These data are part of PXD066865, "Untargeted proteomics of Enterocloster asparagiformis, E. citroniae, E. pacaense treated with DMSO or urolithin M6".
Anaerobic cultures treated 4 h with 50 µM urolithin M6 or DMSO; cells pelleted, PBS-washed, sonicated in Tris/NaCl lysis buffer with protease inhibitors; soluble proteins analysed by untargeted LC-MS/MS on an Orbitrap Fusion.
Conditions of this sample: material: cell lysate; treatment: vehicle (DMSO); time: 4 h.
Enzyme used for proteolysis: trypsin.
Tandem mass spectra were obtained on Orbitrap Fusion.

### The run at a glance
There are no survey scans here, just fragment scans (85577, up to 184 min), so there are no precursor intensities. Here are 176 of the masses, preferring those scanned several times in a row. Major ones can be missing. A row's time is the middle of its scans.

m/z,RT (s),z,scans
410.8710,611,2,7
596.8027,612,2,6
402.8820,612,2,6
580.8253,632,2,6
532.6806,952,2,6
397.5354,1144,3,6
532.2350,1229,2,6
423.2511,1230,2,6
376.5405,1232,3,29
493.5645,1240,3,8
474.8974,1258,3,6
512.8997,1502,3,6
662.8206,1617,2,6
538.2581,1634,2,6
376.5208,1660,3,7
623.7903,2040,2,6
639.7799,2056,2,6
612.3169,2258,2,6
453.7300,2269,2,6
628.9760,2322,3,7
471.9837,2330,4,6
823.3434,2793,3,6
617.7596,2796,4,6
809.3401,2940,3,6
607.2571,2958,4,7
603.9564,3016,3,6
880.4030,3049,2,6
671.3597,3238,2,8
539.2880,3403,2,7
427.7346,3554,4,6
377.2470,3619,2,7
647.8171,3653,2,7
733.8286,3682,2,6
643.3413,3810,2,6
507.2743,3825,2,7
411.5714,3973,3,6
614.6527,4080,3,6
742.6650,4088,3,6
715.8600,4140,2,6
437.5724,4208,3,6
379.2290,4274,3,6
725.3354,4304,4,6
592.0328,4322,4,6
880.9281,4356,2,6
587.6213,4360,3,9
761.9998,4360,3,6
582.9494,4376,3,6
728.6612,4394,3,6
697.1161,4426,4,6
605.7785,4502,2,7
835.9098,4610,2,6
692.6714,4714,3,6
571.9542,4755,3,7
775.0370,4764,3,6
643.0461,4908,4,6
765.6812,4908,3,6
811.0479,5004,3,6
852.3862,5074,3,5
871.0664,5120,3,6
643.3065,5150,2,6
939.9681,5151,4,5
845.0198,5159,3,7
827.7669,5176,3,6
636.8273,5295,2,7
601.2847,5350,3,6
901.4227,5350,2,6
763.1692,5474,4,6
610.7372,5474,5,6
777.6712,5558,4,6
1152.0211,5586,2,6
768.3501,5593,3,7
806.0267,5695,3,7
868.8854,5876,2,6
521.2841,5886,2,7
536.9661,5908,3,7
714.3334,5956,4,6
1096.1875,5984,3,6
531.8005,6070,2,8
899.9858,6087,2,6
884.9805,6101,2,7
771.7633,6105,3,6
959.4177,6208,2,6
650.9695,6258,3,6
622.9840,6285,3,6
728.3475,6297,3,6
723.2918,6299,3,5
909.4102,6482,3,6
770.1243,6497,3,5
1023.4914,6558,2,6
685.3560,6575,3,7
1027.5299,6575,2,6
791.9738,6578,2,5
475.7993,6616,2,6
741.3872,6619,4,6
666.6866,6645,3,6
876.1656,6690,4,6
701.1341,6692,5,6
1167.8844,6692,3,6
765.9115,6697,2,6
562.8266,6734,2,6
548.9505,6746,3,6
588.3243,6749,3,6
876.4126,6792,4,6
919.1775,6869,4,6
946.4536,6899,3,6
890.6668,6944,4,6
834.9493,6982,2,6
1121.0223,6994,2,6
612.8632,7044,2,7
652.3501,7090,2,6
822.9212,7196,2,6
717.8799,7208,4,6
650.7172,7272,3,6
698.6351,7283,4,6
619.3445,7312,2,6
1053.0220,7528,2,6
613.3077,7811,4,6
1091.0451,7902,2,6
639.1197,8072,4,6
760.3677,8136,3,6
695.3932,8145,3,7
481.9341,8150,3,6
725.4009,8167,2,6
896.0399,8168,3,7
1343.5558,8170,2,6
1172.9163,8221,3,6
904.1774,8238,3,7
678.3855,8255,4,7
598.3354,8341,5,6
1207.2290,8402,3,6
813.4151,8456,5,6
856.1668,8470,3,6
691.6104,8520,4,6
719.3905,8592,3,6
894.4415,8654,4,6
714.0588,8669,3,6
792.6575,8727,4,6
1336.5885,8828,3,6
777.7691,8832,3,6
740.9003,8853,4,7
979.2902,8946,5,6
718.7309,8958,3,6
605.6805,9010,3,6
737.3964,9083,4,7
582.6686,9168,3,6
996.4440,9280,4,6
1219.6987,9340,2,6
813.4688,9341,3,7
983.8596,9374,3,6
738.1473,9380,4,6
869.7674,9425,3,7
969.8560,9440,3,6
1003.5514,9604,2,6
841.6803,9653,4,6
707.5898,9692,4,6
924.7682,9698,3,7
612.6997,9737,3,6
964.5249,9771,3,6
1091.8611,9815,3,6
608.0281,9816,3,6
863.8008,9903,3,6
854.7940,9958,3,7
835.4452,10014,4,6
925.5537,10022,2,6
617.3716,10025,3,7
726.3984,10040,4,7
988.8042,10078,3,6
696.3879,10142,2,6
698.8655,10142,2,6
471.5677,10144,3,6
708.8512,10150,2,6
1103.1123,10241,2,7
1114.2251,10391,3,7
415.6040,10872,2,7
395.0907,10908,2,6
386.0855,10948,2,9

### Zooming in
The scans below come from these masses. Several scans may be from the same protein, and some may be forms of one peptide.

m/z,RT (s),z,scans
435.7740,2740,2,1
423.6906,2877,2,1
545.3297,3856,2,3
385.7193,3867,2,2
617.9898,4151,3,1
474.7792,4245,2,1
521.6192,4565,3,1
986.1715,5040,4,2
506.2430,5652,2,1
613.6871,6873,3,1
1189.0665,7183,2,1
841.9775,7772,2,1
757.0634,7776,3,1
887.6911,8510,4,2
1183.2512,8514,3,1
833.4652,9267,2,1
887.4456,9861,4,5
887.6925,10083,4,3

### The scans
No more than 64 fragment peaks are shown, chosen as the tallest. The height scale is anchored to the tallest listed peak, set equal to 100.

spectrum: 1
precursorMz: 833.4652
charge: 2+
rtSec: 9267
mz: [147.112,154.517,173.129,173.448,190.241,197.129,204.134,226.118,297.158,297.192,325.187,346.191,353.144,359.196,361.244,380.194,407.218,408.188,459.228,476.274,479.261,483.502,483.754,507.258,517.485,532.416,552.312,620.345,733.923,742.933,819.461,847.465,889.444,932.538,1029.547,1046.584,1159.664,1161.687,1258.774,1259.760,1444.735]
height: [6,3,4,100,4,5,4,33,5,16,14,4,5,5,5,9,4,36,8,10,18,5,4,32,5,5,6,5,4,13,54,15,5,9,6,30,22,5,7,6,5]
What it could be:
1) [-17.0265]-QAPQVLNLPFVDTIK - very high
Source protein: AICARFT/IMPCHase bienzyme (CLOSTASPAR_05889, C0D9D9, [Clostridium] asparagiforme)
Matched peaks:
819.461	y7
408.188	b4
226.118	int PQ
507.258	b5
1046.584	y9
1159.664	y10
479.261	a5
847.465	b8
325.187	int PQV
476.274	y4
932.538	y8
380.194	a4
147.112	y1
1029.547	y9-NH3
552.312	int PQVLN
361.244	y3
620.345	b6
297.158	int APQ
733.923	y13-NH3 2+

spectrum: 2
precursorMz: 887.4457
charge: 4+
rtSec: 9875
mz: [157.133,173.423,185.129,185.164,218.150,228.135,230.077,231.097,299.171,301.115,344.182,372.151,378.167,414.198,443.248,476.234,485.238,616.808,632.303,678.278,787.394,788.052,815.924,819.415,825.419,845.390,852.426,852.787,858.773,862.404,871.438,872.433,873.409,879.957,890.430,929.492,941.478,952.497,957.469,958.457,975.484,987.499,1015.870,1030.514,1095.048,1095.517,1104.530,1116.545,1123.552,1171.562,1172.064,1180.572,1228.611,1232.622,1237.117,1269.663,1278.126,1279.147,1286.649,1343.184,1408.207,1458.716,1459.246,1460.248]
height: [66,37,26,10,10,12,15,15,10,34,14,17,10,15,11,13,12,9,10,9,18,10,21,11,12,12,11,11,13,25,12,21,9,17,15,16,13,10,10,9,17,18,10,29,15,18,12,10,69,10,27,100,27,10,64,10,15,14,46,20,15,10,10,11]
What it could be:
1) AINDAFTEIVINGESDVQGILDKYHNTIEEAK - very high
Source protein: ABC transporter, solute-binding protein (CLOSTASPAR_01591, C0CX70, [Clostridium] asparagiforme)
Matched peaks:
1180.572	y21 2+
1123.552	y20 2+
157.133	a2
1237.117	y22 2+
1286.649	y23 2+
301.115	int NDA
1030.514	y18 2+
1172.064	y21-NH3 2+
1228.611	y22-NH3 2+
185.129	b2
862.404	b8
815.924	y14 2+
1343.184	y24 2+
787.394	y21 3+
879.957	y15 2+
975.484	b9
929.492	y16 2+
230.077	int ND
231.097	int TE
1095.048	y19 2+
414.198	b4
1278.126	y23-NH3 2+
344.182	int TEI
941.478	y8
476.234	y4
485.238	b5
871.438	y15-NH3 2+
1104.530	y9
228.135	int IN
443.248	int TEIV
957.469	b9-H2O
632.303	b6
1171.562	y21-H2O 2+
1232.622	y10
378.167	int FTE
218.150	y2
299.171	b3
616.808	y10 2+
958.457	b9-NH3

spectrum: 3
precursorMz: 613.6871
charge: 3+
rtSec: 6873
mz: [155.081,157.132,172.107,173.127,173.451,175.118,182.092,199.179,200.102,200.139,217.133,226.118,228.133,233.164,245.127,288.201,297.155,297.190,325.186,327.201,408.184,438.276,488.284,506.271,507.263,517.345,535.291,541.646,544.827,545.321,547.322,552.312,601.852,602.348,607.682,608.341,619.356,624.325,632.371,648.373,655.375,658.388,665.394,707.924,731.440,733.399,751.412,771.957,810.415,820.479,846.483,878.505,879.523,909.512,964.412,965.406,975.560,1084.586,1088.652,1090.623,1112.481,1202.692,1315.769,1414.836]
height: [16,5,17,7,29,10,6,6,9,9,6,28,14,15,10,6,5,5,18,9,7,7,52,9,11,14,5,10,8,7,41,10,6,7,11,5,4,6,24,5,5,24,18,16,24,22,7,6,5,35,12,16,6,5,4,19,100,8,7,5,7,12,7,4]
What it could be:
1) QAPQVLNLPFVDTIKR - very high
Source protein: AICARFT/IMPCHase bienzyme (CLOSTASPAR_05889, C0D9D9, [Clostridium] asparagiforme)
Matched peaks:
975.560	y8
488.284	y8 2+
547.322	y14 3+
820.479	y14 2+
226.118	int PQ
632.371	y5
658.388	y11 2+
731.440	y6
733.399	b7-H2O
325.186	int PQV
665.394	int PQVLNL
172.107	a2
878.505	y7
707.924	y12 2+
517.345	y4
228.133	int QV
1202.692	y10
846.483	b8-H2O
607.682	precursor-H2O 3+
175.118	y1
552.312	int PQVLN
245.127	int PF
506.271	b5-H2O
200.102	b2
200.139	y3-NH3 2+
327.201	int VLN
544.827	y9 2+
1315.769	y11
408.184	b4-NH3
751.412	b7
1088.652	y9
602.348	y10 2+ iso1
601.852	y10 2+
771.957	y13 2+
217.133	int PF-CO
182.092	b2-H2O
297.155	b3
1414.836	y12
619.356	b6-H2O

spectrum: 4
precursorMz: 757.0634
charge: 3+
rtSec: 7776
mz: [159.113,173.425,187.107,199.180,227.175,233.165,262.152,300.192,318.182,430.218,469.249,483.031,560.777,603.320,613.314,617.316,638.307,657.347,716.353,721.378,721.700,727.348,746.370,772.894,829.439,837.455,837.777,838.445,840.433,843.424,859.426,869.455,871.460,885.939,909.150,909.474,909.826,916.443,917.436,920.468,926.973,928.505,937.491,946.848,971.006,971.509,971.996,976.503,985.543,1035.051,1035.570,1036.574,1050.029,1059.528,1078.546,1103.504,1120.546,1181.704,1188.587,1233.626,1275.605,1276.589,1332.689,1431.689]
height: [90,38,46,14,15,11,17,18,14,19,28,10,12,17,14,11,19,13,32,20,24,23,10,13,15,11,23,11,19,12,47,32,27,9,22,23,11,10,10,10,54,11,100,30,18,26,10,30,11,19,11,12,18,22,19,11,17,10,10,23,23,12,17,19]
What it could be:
1) LGFVDGDRPYIVPLNFGYAR - very high
Source protein: Pyridoxamine 5'-phosphate oxidase family protein (CLOSTASPAR_05853, C0D9A3, [Clostridium] asparagiforme)
Matched peaks:
937.491	y8
926.973	y16 2+
869.455	y15 2+
976.503	y17 2+
469.249	y8 2+
727.348	y6
1233.626	b11
840.433	y7
1078.546	y19 2+
1050.029	y18 2+
1332.689	b12
1120.546	b10
613.314	y5
318.182	b3
1036.574	y9
560.777	b10 2+
1103.504	b10-NH3
617.316	b11 2+
920.468	y8-NH3

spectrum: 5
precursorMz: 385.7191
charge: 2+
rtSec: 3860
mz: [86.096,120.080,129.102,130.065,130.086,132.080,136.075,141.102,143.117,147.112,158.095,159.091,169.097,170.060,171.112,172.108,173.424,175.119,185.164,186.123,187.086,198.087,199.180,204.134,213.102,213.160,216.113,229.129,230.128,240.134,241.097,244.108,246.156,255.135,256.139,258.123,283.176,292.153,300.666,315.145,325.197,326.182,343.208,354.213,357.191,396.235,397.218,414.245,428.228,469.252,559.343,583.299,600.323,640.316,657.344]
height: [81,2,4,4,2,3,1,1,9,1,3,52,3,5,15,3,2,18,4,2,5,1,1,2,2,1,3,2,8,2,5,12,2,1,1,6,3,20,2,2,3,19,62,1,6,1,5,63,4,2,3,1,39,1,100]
What it could be:
1) IGWAPAR - very high
Source protein: ABC transporter, solute-binding protein (CLOSTASPAR_01591, C0CX70, [Clostridium] asparagiforme)
Matched peaks:
657.344	y6
86.096	L/I immonium
414.245	y4
343.208	y3
159.091	W immonium
600.323	y5
292.153	y5-NH3 2+
326.182	y3-NH3
175.119	y1
171.112	b2
244.108	int GW
143.117	a2
230.128	int WA-CO
357.191	b3
258.123	int WA
397.218	y4-NH3
428.228	b4
216.113	int GW-CO
169.097	int AP
325.197	y3-H2O
300.666	y5 2+
315.145	int GWA
229.129	y2-NH3
246.156	y2
240.134	int APA
141.102	int AP-CO
640.316	y6-NH3
396.235	y4-H2O
583.299	y5-NH3

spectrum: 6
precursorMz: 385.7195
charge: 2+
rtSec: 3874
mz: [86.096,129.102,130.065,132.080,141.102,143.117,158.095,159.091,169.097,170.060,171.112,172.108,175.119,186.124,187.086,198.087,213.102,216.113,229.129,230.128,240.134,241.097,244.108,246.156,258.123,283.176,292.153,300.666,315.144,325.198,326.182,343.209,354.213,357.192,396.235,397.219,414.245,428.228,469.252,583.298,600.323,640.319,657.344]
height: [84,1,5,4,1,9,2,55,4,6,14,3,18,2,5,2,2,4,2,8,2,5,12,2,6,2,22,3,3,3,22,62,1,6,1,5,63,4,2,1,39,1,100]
The same precursor as scan 5 and at about the same time. Recurring here: scan 5's b4, y1, y2, y3, y4, y5, y5 2+ and y6.
What it could be:
1) IGWAPAR - very high
Source protein: ABC transporter, solute-binding protein (CLOSTASPAR_01591, C0CX70, [Clostridium] asparagiforme)
Matched peaks:
657.344	y6
86.096	L/I immonium
414.245	y4
343.209	y3
159.091	W immonium
600.323	y5
326.182	y3-NH3
292.153	y5-NH3 2+
175.119	y1
171.112	b2
244.108	int GW
143.117	a2
230.128	int WA-CO
357.192	b3
258.123	int WA
397.219	y4-NH3
428.228	b4
216.113	int GW-CO
169.097	int AP
300.666	y5 2+
315.144	int GWA
325.198	y3-H2O
158.095	y1-NH3
246.156	y2
229.129	y2-NH3
240.134	int APA
640.319	y6-NH3
141.102	int AP-CO
396.235	y4-H2O
583.298	y5-NH3

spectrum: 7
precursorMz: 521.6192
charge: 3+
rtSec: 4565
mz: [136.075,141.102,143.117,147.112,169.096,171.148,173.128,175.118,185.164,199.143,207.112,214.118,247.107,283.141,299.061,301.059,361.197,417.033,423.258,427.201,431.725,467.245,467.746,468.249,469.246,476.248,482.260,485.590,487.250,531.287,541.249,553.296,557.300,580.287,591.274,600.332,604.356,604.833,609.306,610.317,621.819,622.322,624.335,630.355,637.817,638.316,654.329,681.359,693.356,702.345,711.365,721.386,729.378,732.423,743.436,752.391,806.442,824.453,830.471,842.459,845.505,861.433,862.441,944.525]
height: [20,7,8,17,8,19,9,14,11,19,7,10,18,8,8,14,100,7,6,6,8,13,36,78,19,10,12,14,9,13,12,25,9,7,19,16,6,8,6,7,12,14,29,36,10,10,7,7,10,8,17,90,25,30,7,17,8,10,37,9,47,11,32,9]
What it could be:
1) ELKEATGLPAATSFK - high
Source protein: AICARFT/IMPCHase bienzyme (CLOSTASPAR_05889, C0D9D9, [Clostridium] asparagiforme)
Matched peaks:
361.197	y7 2+
721.386	y7
624.335	y6
729.378	b7
553.296	y5
147.112	y1
711.365	b7-H2O
482.260	y4
824.453	b8-H2O
842.459	b8

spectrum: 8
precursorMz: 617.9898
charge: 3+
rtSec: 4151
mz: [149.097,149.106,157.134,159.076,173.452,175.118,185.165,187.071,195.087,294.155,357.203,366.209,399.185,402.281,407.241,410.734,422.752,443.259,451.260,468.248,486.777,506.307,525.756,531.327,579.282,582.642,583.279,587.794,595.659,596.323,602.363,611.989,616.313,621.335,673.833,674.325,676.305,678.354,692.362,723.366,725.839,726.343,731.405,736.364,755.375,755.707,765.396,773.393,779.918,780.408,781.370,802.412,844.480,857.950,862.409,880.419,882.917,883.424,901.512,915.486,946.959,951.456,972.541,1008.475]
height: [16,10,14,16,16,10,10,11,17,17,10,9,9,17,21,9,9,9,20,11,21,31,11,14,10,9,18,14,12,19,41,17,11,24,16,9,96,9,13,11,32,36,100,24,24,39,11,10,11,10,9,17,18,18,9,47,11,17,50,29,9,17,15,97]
What it could be:
1) HGVLVDGSDAGIEAEVRK - very high
Source protein: Uroporphyrinogen decarboxylase family protein (WMQ36_08130, A0ABV1D3G2, Enterocloster hominis)
Matched peaks:
731.405	y6
1008.475	b11
901.512	y8
880.419	b9
602.363	y5
726.343	b15 2+ iso1
725.839	b15 2+
506.307	b5
621.335	b6
486.777	y9 2+
407.241	b4
451.260	y8 2+
844.480	y7
857.950	y17 2+
195.087	b2
294.155	b3
611.989	precursor-H2O 3+
951.456	b10
402.281	y3
673.833	y13 2+
159.076	int DA-CO
972.541	y9
531.327	y4
616.313	y12 2+
723.366	y14 2+
187.071	int DA
765.396	b8
779.918	y15 2+
357.203	y6-H2O 2+
422.752	y7 2+
862.409	b9-H2O
678.354	b7
366.209	y6 2+

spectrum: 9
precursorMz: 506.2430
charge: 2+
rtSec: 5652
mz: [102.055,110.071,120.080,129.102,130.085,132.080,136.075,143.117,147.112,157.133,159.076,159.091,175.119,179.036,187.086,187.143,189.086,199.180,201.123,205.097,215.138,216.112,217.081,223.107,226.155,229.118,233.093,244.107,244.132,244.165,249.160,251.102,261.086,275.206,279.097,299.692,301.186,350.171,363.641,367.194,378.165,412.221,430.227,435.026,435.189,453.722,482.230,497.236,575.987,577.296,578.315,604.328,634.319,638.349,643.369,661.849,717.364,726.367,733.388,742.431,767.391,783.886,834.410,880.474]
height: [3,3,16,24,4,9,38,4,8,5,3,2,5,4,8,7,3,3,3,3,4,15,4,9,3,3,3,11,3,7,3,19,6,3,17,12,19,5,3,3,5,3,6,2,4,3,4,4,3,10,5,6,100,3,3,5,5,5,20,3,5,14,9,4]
What it could be:
1) [+27.9949]-SYVGFEGPK - moderate
2) S[+27.9949]YVGFEGPK - very low
These differ only in where the modification sits.
Source protein: ABC transporter, solute-binding protein (CLOSTASPAR_01591, C0CX70, [Clostridium] asparagiforme)
Matched peaks for the leading candidate:
634.319	y6
136.075	Y immonium
129.102	y1-H2O
733.388	y7
301.186	y3
251.102	a2
279.097	b2
120.080	F immonium
577.296	y5
147.112	y1
244.165	y2
261.086	b2-H2O
430.227	y4
350.171	a3
378.165	b3
130.085	y1-NH3
435.189	b4
497.236	precursor-H2O 2+
412.221	y4-H2O
205.097	int GF
226.155	y2-H2O
102.055	E immonium
367.194	y7 2+

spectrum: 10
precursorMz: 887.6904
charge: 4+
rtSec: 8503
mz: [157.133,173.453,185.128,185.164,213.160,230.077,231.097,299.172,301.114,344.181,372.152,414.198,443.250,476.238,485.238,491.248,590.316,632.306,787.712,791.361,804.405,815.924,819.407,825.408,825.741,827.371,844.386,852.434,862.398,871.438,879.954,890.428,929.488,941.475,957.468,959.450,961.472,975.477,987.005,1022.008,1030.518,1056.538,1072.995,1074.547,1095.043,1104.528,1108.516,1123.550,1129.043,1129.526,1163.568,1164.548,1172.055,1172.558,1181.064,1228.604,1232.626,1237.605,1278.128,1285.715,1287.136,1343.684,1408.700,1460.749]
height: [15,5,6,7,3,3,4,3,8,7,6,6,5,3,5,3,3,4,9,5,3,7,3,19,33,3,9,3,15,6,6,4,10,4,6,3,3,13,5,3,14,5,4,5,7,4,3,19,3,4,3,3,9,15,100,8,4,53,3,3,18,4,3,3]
Against scan 2, the neutral mass is about 0.98 Da heavier. Shared peaks include that scan's y9, y10, y14 2+, y15 2+, y16 2+, y18 2+, y19 2+ and y20 2+. Moved by the same mass, divided by the ion's charge: scan 2's y21 2+ to 1181.064, y21 3+ to 787.712, y22 2+ to 1237.605, y23 2+ to 1287.136, y24 2+ to 1343.684.
What it could be:
1) AINDAFTEIVIN[+0.9840]GESDVQGILDKYHNTIEEAK - very high
Source protein: ABC transporter, solute-binding protein (CLOSTASPAR_01591, C0CX70, [Clostridium] asparagiforme)
Matched peaks:
1181.064	y21 2+
1237.605	y22 2+
825.741	y22 3+ iso1
1123.550	y20 2+
825.408	y22 3+
1287.136	y23 2+
157.133	a2
862.398	b8
1172.558	y21-NH3 2+
1030.518	y18 2+
975.477	b9
929.488	y16 2+
1172.055	y21-H2O 2+
787.712	y21 3+
844.386	b8-H2O
301.114	int NDA
1228.604	y22-H2O 2+
1095.043	y19 2+
185.164	int IV-CO
815.924	y14 2+
344.181	int TEI
414.198	b4
185.128	b2
879.954	y15 2+
957.468	b9-H2O
871.438	y15-NH3 2+
485.238	b5
1074.547	b10
1056.538	b10-H2O
987.005	y17 2+
443.250	int TEIV
1232.626	y10
1343.684	y24 2+
941.475	y8
231.097	int TE
1104.528	y9
632.306	b6
476.238	y4
491.248	int FTEI
213.160	int IV
804.405	y7
230.077	int ND
1460.749	y12
1022.008	y18-NH3 2+
1278.128	y23-H2O 2+
299.172	b3

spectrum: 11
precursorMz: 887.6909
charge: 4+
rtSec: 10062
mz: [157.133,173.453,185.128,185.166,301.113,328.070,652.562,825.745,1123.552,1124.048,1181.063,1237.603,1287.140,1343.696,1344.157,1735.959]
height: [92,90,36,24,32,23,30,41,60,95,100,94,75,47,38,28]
The same precursor as scan 10, but 26 min later. Recurring here: scan 10's b2, y20 2+, y21 2+, y22 2+, y23 2+ and y24 2+.
What it could be:
1) AINDAFTEIVIN[+0.9840]GESDVQGILDKYHNTIEEAK - low
Source protein: ABC transporter, solute-binding protein (CLOSTASPAR_01591, C0CX70, [Clostridium] asparagiforme), if the peptide is right
Matched peaks:
1181.063	y21 2+
1124.048	y20 2+ iso1
1237.603	y22 2+
157.133	a2
1287.140	y23 2+
1123.552	y20 2+
1343.696	y24 2+
185.128	b2
301.113	int NDA

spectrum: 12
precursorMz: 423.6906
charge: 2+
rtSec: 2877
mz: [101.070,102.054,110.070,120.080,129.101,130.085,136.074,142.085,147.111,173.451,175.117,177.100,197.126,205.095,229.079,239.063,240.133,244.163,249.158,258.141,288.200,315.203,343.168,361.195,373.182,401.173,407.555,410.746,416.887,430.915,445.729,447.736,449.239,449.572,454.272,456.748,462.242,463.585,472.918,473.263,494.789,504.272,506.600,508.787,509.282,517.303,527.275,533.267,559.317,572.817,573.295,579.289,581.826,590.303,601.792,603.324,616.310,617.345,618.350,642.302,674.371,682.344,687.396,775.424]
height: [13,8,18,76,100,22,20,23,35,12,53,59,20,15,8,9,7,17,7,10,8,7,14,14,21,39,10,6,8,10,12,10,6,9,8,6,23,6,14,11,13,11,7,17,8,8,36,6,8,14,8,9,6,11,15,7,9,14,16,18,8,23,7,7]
What it could be: no confident match

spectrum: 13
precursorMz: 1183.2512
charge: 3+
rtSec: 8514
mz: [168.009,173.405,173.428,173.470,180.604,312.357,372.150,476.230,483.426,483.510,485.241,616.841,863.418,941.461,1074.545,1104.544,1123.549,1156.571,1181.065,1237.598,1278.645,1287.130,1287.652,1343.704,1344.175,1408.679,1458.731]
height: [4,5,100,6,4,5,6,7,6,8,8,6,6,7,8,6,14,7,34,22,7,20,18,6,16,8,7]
Same neutral mass as scan 10, in a different charge state and at about the same time. Shared peaks include scan 10's y4, y8, y9, y20 2+, y21 2+, y22 2+, y23 2+ and y24 2+.
What it could be:
1) AINDAFTEIVIN[+0.9840]GESDVQGILDKYHNTIEEAK - high
Source protein: ABC transporter, solute-binding protein (CLOSTASPAR_01591, C0CX70, [Clostridium] asparagiforme)
Matched peaks:
1181.065	y21 2+
1237.598	y22 2+
1287.130	y23 2+
1123.549	y20 2+
1074.545	b10
485.241	b5
941.461	y8
1278.645	y23-NH3 2+
1458.731	y26 2+
476.230	y4
1343.704	y24 2+
1104.544	y9

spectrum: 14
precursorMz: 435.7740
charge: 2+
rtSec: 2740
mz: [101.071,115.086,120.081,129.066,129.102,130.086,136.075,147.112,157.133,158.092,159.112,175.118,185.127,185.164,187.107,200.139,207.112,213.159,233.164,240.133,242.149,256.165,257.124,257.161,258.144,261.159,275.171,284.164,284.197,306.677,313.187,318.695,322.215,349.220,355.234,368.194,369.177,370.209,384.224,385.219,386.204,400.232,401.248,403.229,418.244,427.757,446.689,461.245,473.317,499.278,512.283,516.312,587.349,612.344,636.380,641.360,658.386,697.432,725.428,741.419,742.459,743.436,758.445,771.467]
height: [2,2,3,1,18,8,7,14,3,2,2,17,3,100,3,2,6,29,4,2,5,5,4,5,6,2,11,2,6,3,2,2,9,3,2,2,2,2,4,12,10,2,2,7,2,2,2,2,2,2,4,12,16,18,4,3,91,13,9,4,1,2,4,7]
What it could be:
1) VIAAIQQK - very high
Source protein: Uroporphyrinogen decarboxylase family protein (WMQ36_08130, A0ABV1D3G2, Enterocloster hominis)
Matched peaks:
185.164	a2
658.386	y6
213.159	b2
129.102	y1-H2O
587.349	y5
147.112	y1
516.312	y4
275.171	y2
386.204	y3-NH3
130.086	y1-NH3
771.467	y7
403.229	y3
258.144	y2-NH3
284.197	b3
257.161	y2-H2O
256.165	int IAA
242.149	int IQ
384.224	int AAIQ
257.124	int QQ
185.127	int IA
641.360	y6-NH3
157.133	int IA-CO
101.071	Q immonium
370.209	int IQQ
313.187	int AIQ
355.234	b4
Another precursor seems to contribute: IDRLNIK, charge 2, m/z 436.27; its peaks: b3 385.219, b5 612.344, b6 725.428, y6 758.445

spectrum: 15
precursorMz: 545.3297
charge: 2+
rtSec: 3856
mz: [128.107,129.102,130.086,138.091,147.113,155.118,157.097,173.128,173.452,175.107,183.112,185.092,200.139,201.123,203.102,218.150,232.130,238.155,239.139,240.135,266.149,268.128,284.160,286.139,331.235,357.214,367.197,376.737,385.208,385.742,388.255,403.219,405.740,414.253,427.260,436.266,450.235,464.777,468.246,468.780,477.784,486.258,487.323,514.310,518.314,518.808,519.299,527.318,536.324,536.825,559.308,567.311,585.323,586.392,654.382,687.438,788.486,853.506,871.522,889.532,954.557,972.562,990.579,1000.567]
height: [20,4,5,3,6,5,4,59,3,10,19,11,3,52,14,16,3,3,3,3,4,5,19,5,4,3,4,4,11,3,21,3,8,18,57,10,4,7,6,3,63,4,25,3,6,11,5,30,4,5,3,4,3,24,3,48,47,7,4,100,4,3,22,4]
What it could be:
1) VTTTTVVGIAK - very high
Source protein: ABC transporter, solute-binding protein (CLOSTASPAR_01591, C0CX70, [Clostridium] asparagiforme)
Matched peaks:
889.532	y9
173.128	a2
201.123	b2
687.438	y7
788.486	y8
487.323	y5
586.392	y6
990.579	y10
388.255	y4
284.160	b3-H2O
183.112	b2-H2O
218.150	y2
203.102	int TT
185.092	int TT-H2O
385.208	b4-H2O
436.266	y9-H2O 2+
175.107	int TT-CO
147.113	y1
130.086	y1-NH3
536.825	precursor-H2O 2+ iso1
129.102	y1-H2O
871.522	y9-H2O
536.324	precursor-H2O 2+
157.097	int VG
486.258	b5-H2O
331.235	y3
385.742	y8-H2O 2+
357.214	int TVVG
403.219	b4
200.139	y2-H2O
972.562	y10-H2O
585.323	b6-H2O

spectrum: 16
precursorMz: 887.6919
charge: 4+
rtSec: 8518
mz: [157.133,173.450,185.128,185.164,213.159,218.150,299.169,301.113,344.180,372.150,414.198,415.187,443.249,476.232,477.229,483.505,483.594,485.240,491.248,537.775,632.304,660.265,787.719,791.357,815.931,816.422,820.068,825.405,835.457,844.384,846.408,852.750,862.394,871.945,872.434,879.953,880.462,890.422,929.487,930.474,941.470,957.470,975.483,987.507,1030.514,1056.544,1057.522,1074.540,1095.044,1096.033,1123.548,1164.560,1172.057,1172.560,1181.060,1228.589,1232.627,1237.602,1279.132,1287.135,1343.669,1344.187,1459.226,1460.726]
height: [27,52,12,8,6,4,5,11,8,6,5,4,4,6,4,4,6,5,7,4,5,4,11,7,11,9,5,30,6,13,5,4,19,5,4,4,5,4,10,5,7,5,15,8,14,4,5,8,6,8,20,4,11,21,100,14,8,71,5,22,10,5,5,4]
The same precursor as scan 10 and at about the same time. Recurring here: scan 10's y19 2+, y20 2+, y21 2+, y21 3+, y22 2+, y22 3+, y23 2+ and y24 2+.
What it could be:
1) AINDAFTEIVIN[+0.9840]GESDVQGILDKYHNTIEEAK - very high
Source protein: ABC transporter, solute-binding protein (CLOSTASPAR_01591, C0CX70, [Clostridium] asparagiforme)
Matched peaks:
1181.060	y21 2+
1237.602	y22 2+
825.405	y22 3+
157.133	a2
1287.135	y23 2+
1172.560	y21-NH3 2+
1123.548	y20 2+
862.394	b8
975.483	b9
1030.514	y18 2+
1228.589	y22-H2O 2+
844.384	b8-H2O
185.128	b2
815.931	y14 2+
301.113	int NDA
1172.057	y21-H2O 2+
787.719	y21 3+
1343.669	y24 2+
929.487	y16 2+
344.180	int TEI
1232.627	y10
185.164	int IV-CO
1074.540	b10
941.470	y8
491.248	int FTEI
476.232	y4
1095.044	y19 2+
213.159	int IV
632.304	b6
414.198	b4
485.240	b5
299.169	b3
957.470	b9-H2O
1057.522	b10-NH3
443.249	int TEIV
1460.726	y12
218.150	y2
1056.544	b10-H2O
879.953	y15 2+

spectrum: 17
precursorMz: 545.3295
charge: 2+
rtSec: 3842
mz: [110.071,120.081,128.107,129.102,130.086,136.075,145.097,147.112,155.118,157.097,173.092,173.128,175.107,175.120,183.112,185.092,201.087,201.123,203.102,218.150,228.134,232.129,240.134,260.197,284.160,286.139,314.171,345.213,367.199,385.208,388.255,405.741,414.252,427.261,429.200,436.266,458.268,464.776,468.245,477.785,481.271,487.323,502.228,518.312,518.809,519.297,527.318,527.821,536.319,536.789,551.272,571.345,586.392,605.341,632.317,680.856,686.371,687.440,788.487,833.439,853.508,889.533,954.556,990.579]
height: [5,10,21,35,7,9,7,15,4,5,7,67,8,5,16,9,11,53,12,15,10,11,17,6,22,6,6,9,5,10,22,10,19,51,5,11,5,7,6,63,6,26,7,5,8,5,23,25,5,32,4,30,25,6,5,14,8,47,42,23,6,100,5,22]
Same precursor as scan 15 and at about the same time. Shared peaks include scan 15's y2, y4, y5, y6, y7, y8, y9 and y10.
What it could be:
1) VTTTTVVGIAK - very high
Source protein: ABC transporter, solute-binding protein (CLOSTASPAR_01591, C0CX70, [Clostridium] asparagiforme)
Matched peaks:
889.533	y9
173.128	a2
201.123	b2
687.440	y7
788.487	y8
129.102	y1-H2O
487.323	y5
586.392	y6
284.160	b3-H2O
990.579	y10
388.255	y4
183.112	b2-H2O
218.150	y2
147.112	y1
203.102	int TT
436.266	y9-H2O 2+
385.208	b4-H2O
185.092	int TT-H2O
175.107	int TT-CO
130.086	y1-NH3
157.097	int VG
536.319	precursor-H2O 2+

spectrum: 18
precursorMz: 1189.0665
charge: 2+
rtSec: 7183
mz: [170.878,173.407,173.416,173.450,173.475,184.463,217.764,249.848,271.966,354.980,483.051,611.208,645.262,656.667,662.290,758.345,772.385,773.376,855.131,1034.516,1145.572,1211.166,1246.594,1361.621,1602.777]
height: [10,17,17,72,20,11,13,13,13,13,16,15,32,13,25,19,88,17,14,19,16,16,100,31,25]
What it could be:
1) NGNYNVIQIDPDYVPEEIER - high
Source protein: AICARFT/IMPCHase bienzyme (CLOSTASPAR_05889, C0D9D9, [Clostridium] asparagiforme)
Matched peaks:
1246.594	y10
772.385	y6
645.262	b6-NH3
1361.621	y11
662.290	b6
1602.777	y13
1034.516	y8
758.345	b7-NH3

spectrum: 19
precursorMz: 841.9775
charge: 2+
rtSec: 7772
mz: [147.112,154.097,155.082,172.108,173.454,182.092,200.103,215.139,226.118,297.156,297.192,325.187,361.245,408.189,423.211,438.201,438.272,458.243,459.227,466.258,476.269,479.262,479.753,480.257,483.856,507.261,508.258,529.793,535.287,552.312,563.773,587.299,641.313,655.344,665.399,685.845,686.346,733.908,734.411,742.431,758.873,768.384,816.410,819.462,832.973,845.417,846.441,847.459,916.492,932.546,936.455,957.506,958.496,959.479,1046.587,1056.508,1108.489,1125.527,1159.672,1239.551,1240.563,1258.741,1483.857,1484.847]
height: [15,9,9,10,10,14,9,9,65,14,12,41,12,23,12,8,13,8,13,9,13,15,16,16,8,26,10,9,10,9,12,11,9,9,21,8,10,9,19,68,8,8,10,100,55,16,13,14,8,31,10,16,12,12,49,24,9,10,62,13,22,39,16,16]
Compared with scan 1, the neutral mass is about 17.02 Da heavier. The peaks in common include scan 1's y1, y3, y4, y7, y8, y9 and y10.
What it could be:
1) QAPQVLNLPFVDTIK - very high
Source protein: AICARFT/IMPCHase bienzyme (CLOSTASPAR_05889, C0D9D9, [Clostridium] asparagiforme)
Matched peaks:
819.462	y7
742.431	y13 2+
226.118	int PQ
1159.672	y10
832.973	precursor-H2O 2+
1046.587	y9
325.187	int PQV
1258.741	y11
932.546	y8
507.261	b5-NH3
408.189	b4-NH3
665.399	int PQVLNL
1484.847	y13 iso1
1483.857	y13
147.112	y1
297.156	b3
182.092	b2-H2O
438.272	int PQVL
476.269	y4
459.227	int PFVD
361.245	y3
172.108	a2
552.312	int PQVLN
200.103	b2
215.139	int TI

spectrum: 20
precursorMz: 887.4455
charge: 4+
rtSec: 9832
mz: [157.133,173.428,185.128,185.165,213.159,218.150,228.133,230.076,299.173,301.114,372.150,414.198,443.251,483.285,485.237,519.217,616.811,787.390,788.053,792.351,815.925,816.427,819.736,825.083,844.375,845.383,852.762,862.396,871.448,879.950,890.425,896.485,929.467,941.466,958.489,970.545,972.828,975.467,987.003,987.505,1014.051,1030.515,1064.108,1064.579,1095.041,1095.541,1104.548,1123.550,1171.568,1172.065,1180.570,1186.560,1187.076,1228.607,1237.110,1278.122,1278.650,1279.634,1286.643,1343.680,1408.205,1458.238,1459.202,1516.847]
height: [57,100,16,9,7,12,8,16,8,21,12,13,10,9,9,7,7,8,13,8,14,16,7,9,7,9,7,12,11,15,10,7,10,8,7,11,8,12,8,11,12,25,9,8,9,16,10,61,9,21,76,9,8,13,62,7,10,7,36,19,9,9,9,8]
Same precursor as scan 2. The peaks in common include scan 2's y15 2+, y18 2+, y19 2+, y20 2+, y21 2+, y21 3+, y22 2+ and y23 2+.
What it could be:
1) AINDAFTEIVINGESDVQGILDKYHNTIEEAK - very high
Source protein: ABC transporter, solute-binding protein (CLOSTASPAR_01591, C0CX70, [Clostridium] asparagiforme)
Matched peaks:
1180.570	y21 2+
1237.110	y22 2+
1123.550	y20 2+
157.133	a2
1286.643	y23 2+
1030.515	y18 2+
301.114	int NDA
1172.065	y21-NH3 2+
185.128	b2
230.076	int ND
1095.541	y19 2+ iso1
816.427	y14 2+ iso1
879.950	y15 2+
815.925	y14 2+
414.198	b4
1228.607	y22-NH3 2+
862.396	b8
218.150	y2
975.467	b9
987.505	y17 2+ iso1
871.448	y15-NH3 2+
443.251	int TEIV
1104.548	y9
1171.568	y21-H2O 2+
1458.238	y26 2+
185.165	int IV-CO
825.083	y22 3+
485.237	b5
1095.041	y19 2+
787.390	y21 3+
299.173	b3
987.003	y17 2+
941.466	y8
228.133	int IN
213.159	int IV
1278.122	y23-NH3 2+
844.375	b8-H2O
616.811	y10 2+

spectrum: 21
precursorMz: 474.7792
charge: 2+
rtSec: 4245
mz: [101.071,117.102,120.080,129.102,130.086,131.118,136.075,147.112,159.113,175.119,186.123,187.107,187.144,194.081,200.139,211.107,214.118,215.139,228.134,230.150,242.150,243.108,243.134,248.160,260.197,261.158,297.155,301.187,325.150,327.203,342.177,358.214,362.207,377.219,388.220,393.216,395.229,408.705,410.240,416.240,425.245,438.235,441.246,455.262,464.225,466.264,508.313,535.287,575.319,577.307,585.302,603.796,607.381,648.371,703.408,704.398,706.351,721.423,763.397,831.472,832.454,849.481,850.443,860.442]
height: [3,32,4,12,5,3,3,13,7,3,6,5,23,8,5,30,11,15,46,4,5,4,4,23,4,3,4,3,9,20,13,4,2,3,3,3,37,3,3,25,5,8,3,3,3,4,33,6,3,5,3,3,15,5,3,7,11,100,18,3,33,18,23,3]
What it could be:
1) VQNVLFTK - very high
Source protein: ABC transporter, solute-binding protein (CLOSTASPAR_01591, C0CX70, [Clostridium] asparagiforme)
Matched peaks:
721.423	y6
228.134	b2
395.229	y3
508.313	y4
832.454	y7-NH3
211.107	b2-NH3
416.240	y7-H2O 2+
248.160	y2
327.203	int NVL
849.481	y7
607.381	y5
342.177	b3
147.112	y1
129.102	y1-H2O
214.118	int NV
325.150	b3-NH3
704.398	y6-NH3
186.123	int NV-CO
130.086	y1-NH3
200.139	a2
425.245	y7 2+
466.264	precursor-NH3 2+
230.150	y2-H2O
243.108	int QN
120.080	F immonium
261.158	int LF
441.246	b4
101.071	Q immonium
831.472	y7-H2O
703.408	y6-H2O
455.262	int QNVL
377.219	y3-H2O
362.207	int LFT
Another precursor seems to contribute: VSDIFSGPK, charge 2, m/z 475.25; its peaks: b2 187.107, y3 301.187, y4 388.220, y5 535.287, y6 648.371, y7 763.397

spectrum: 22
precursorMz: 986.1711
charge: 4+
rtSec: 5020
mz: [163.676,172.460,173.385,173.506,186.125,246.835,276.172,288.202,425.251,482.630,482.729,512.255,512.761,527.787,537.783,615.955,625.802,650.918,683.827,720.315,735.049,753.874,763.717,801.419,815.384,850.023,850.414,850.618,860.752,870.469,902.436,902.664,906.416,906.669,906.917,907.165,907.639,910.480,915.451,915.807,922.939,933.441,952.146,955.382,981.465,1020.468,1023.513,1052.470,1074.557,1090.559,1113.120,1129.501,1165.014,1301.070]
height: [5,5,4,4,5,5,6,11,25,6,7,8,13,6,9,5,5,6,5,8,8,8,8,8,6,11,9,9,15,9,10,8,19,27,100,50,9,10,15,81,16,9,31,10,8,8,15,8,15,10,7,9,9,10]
What it could be: unidentified

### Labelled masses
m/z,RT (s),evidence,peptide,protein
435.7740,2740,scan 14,VIAAIQQK,Uroporphyrinogen decarboxylase family protein (A0ABV1D3G2)
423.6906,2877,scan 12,not assigned,-
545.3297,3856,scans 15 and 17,VTTTTVVGIAK,"ABC transporter, solute-binding protein (C0CX70)"
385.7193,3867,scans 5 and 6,IGWAPAR,"ABC transporter, solute-binding protein (C0CX70)"
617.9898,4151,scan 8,HGVLVDGSDAGIEAEVRK,Uroporphyrinogen decarboxylase family protein (A0ABV1D3G2)
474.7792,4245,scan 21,VQNVLFTK,"ABC transporter, solute-binding protein (C0CX70)"
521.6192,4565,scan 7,ELKEATGLPAATSFK,AICARFT/IMPCHase bienzyme (C0D9D9)
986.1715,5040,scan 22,not assigned,-
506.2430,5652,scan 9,[+27.9949]-SYVGFEGPK (site uncertain),"ABC transporter, solute-binding protein (C0CX70)"
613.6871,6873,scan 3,QAPQVLNLPFVDTIKR,AICARFT/IMPCHase bienzyme (C0D9D9)
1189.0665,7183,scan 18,NGNYNVIQIDPDYVPEEIER,AICARFT/IMPCHase bienzyme (C0D9D9)
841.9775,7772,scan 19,QAPQVLNLPFVDTIK,AICARFT/IMPCHase bienzyme (C0D9D9)
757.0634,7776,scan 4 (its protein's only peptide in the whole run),LGFVDGDRPYIVPLNFGYAR,Pyridoxamine 5'-phosphate oxidase family protein (C0D9A3) (rests on one peptide)
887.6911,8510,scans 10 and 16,AINDAFTEIVIN[+0.9840]GESDVQGILDKYHNTIEEAK,"ABC transporter, solute-binding protein (C0CX70)"
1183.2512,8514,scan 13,AINDAFTEIVIN[+0.9840]GESDVQGILDKYHNTIEEAK,"ABC transporter, solute-binding protein (C0CX70)"
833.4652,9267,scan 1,[-17.0265]-QAPQVLNLPFVDTIK,AICARFT/IMPCHase bienzyme (C0D9D9)
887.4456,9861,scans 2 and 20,AINDAFTEIVINGESDVQGILDKYHNTIEEAK,"ABC transporter, solute-binding protein (C0CX70)"
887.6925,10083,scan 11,AINDAFTEIVIN[+0.9840]GESDVQGILDKYHNTIEEAK (uncertain),"ABC transporter, solute-binding protein (C0CX70), if the peptide is right"

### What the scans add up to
- Scans 1, 3, 7, 18 and 19: 4 peptides of AICARFT/IMPCHase bienzyme (CLOSTASPAR_05889, C0D9D9, [Clostridium] asparagiforme). These scans cover residues 53-67, 159-178 and 269-284 of its 392 residues.
- Scans 2, 5, 6, 9, 10, 13, 15, 16, 17, 20 and 21: 5 peptides of ABC transporter, solute-binding protein (CLOSTASPAR_01591, C0CX70, [Clostridium] asparagiforme). These scans cover residues 251-259, 264-274, 294-308 and 348-379 of its 384 residues. Scan 11 may belong here too.
- Scans 8 and 14: 2 peptides of Uroporphyrinogen decarboxylase family protein (WMQ36_08130, A0ABV1D3G2, Enterocloster hominis). These scans cover residues 7-14 and 267-284 of its 321 residues.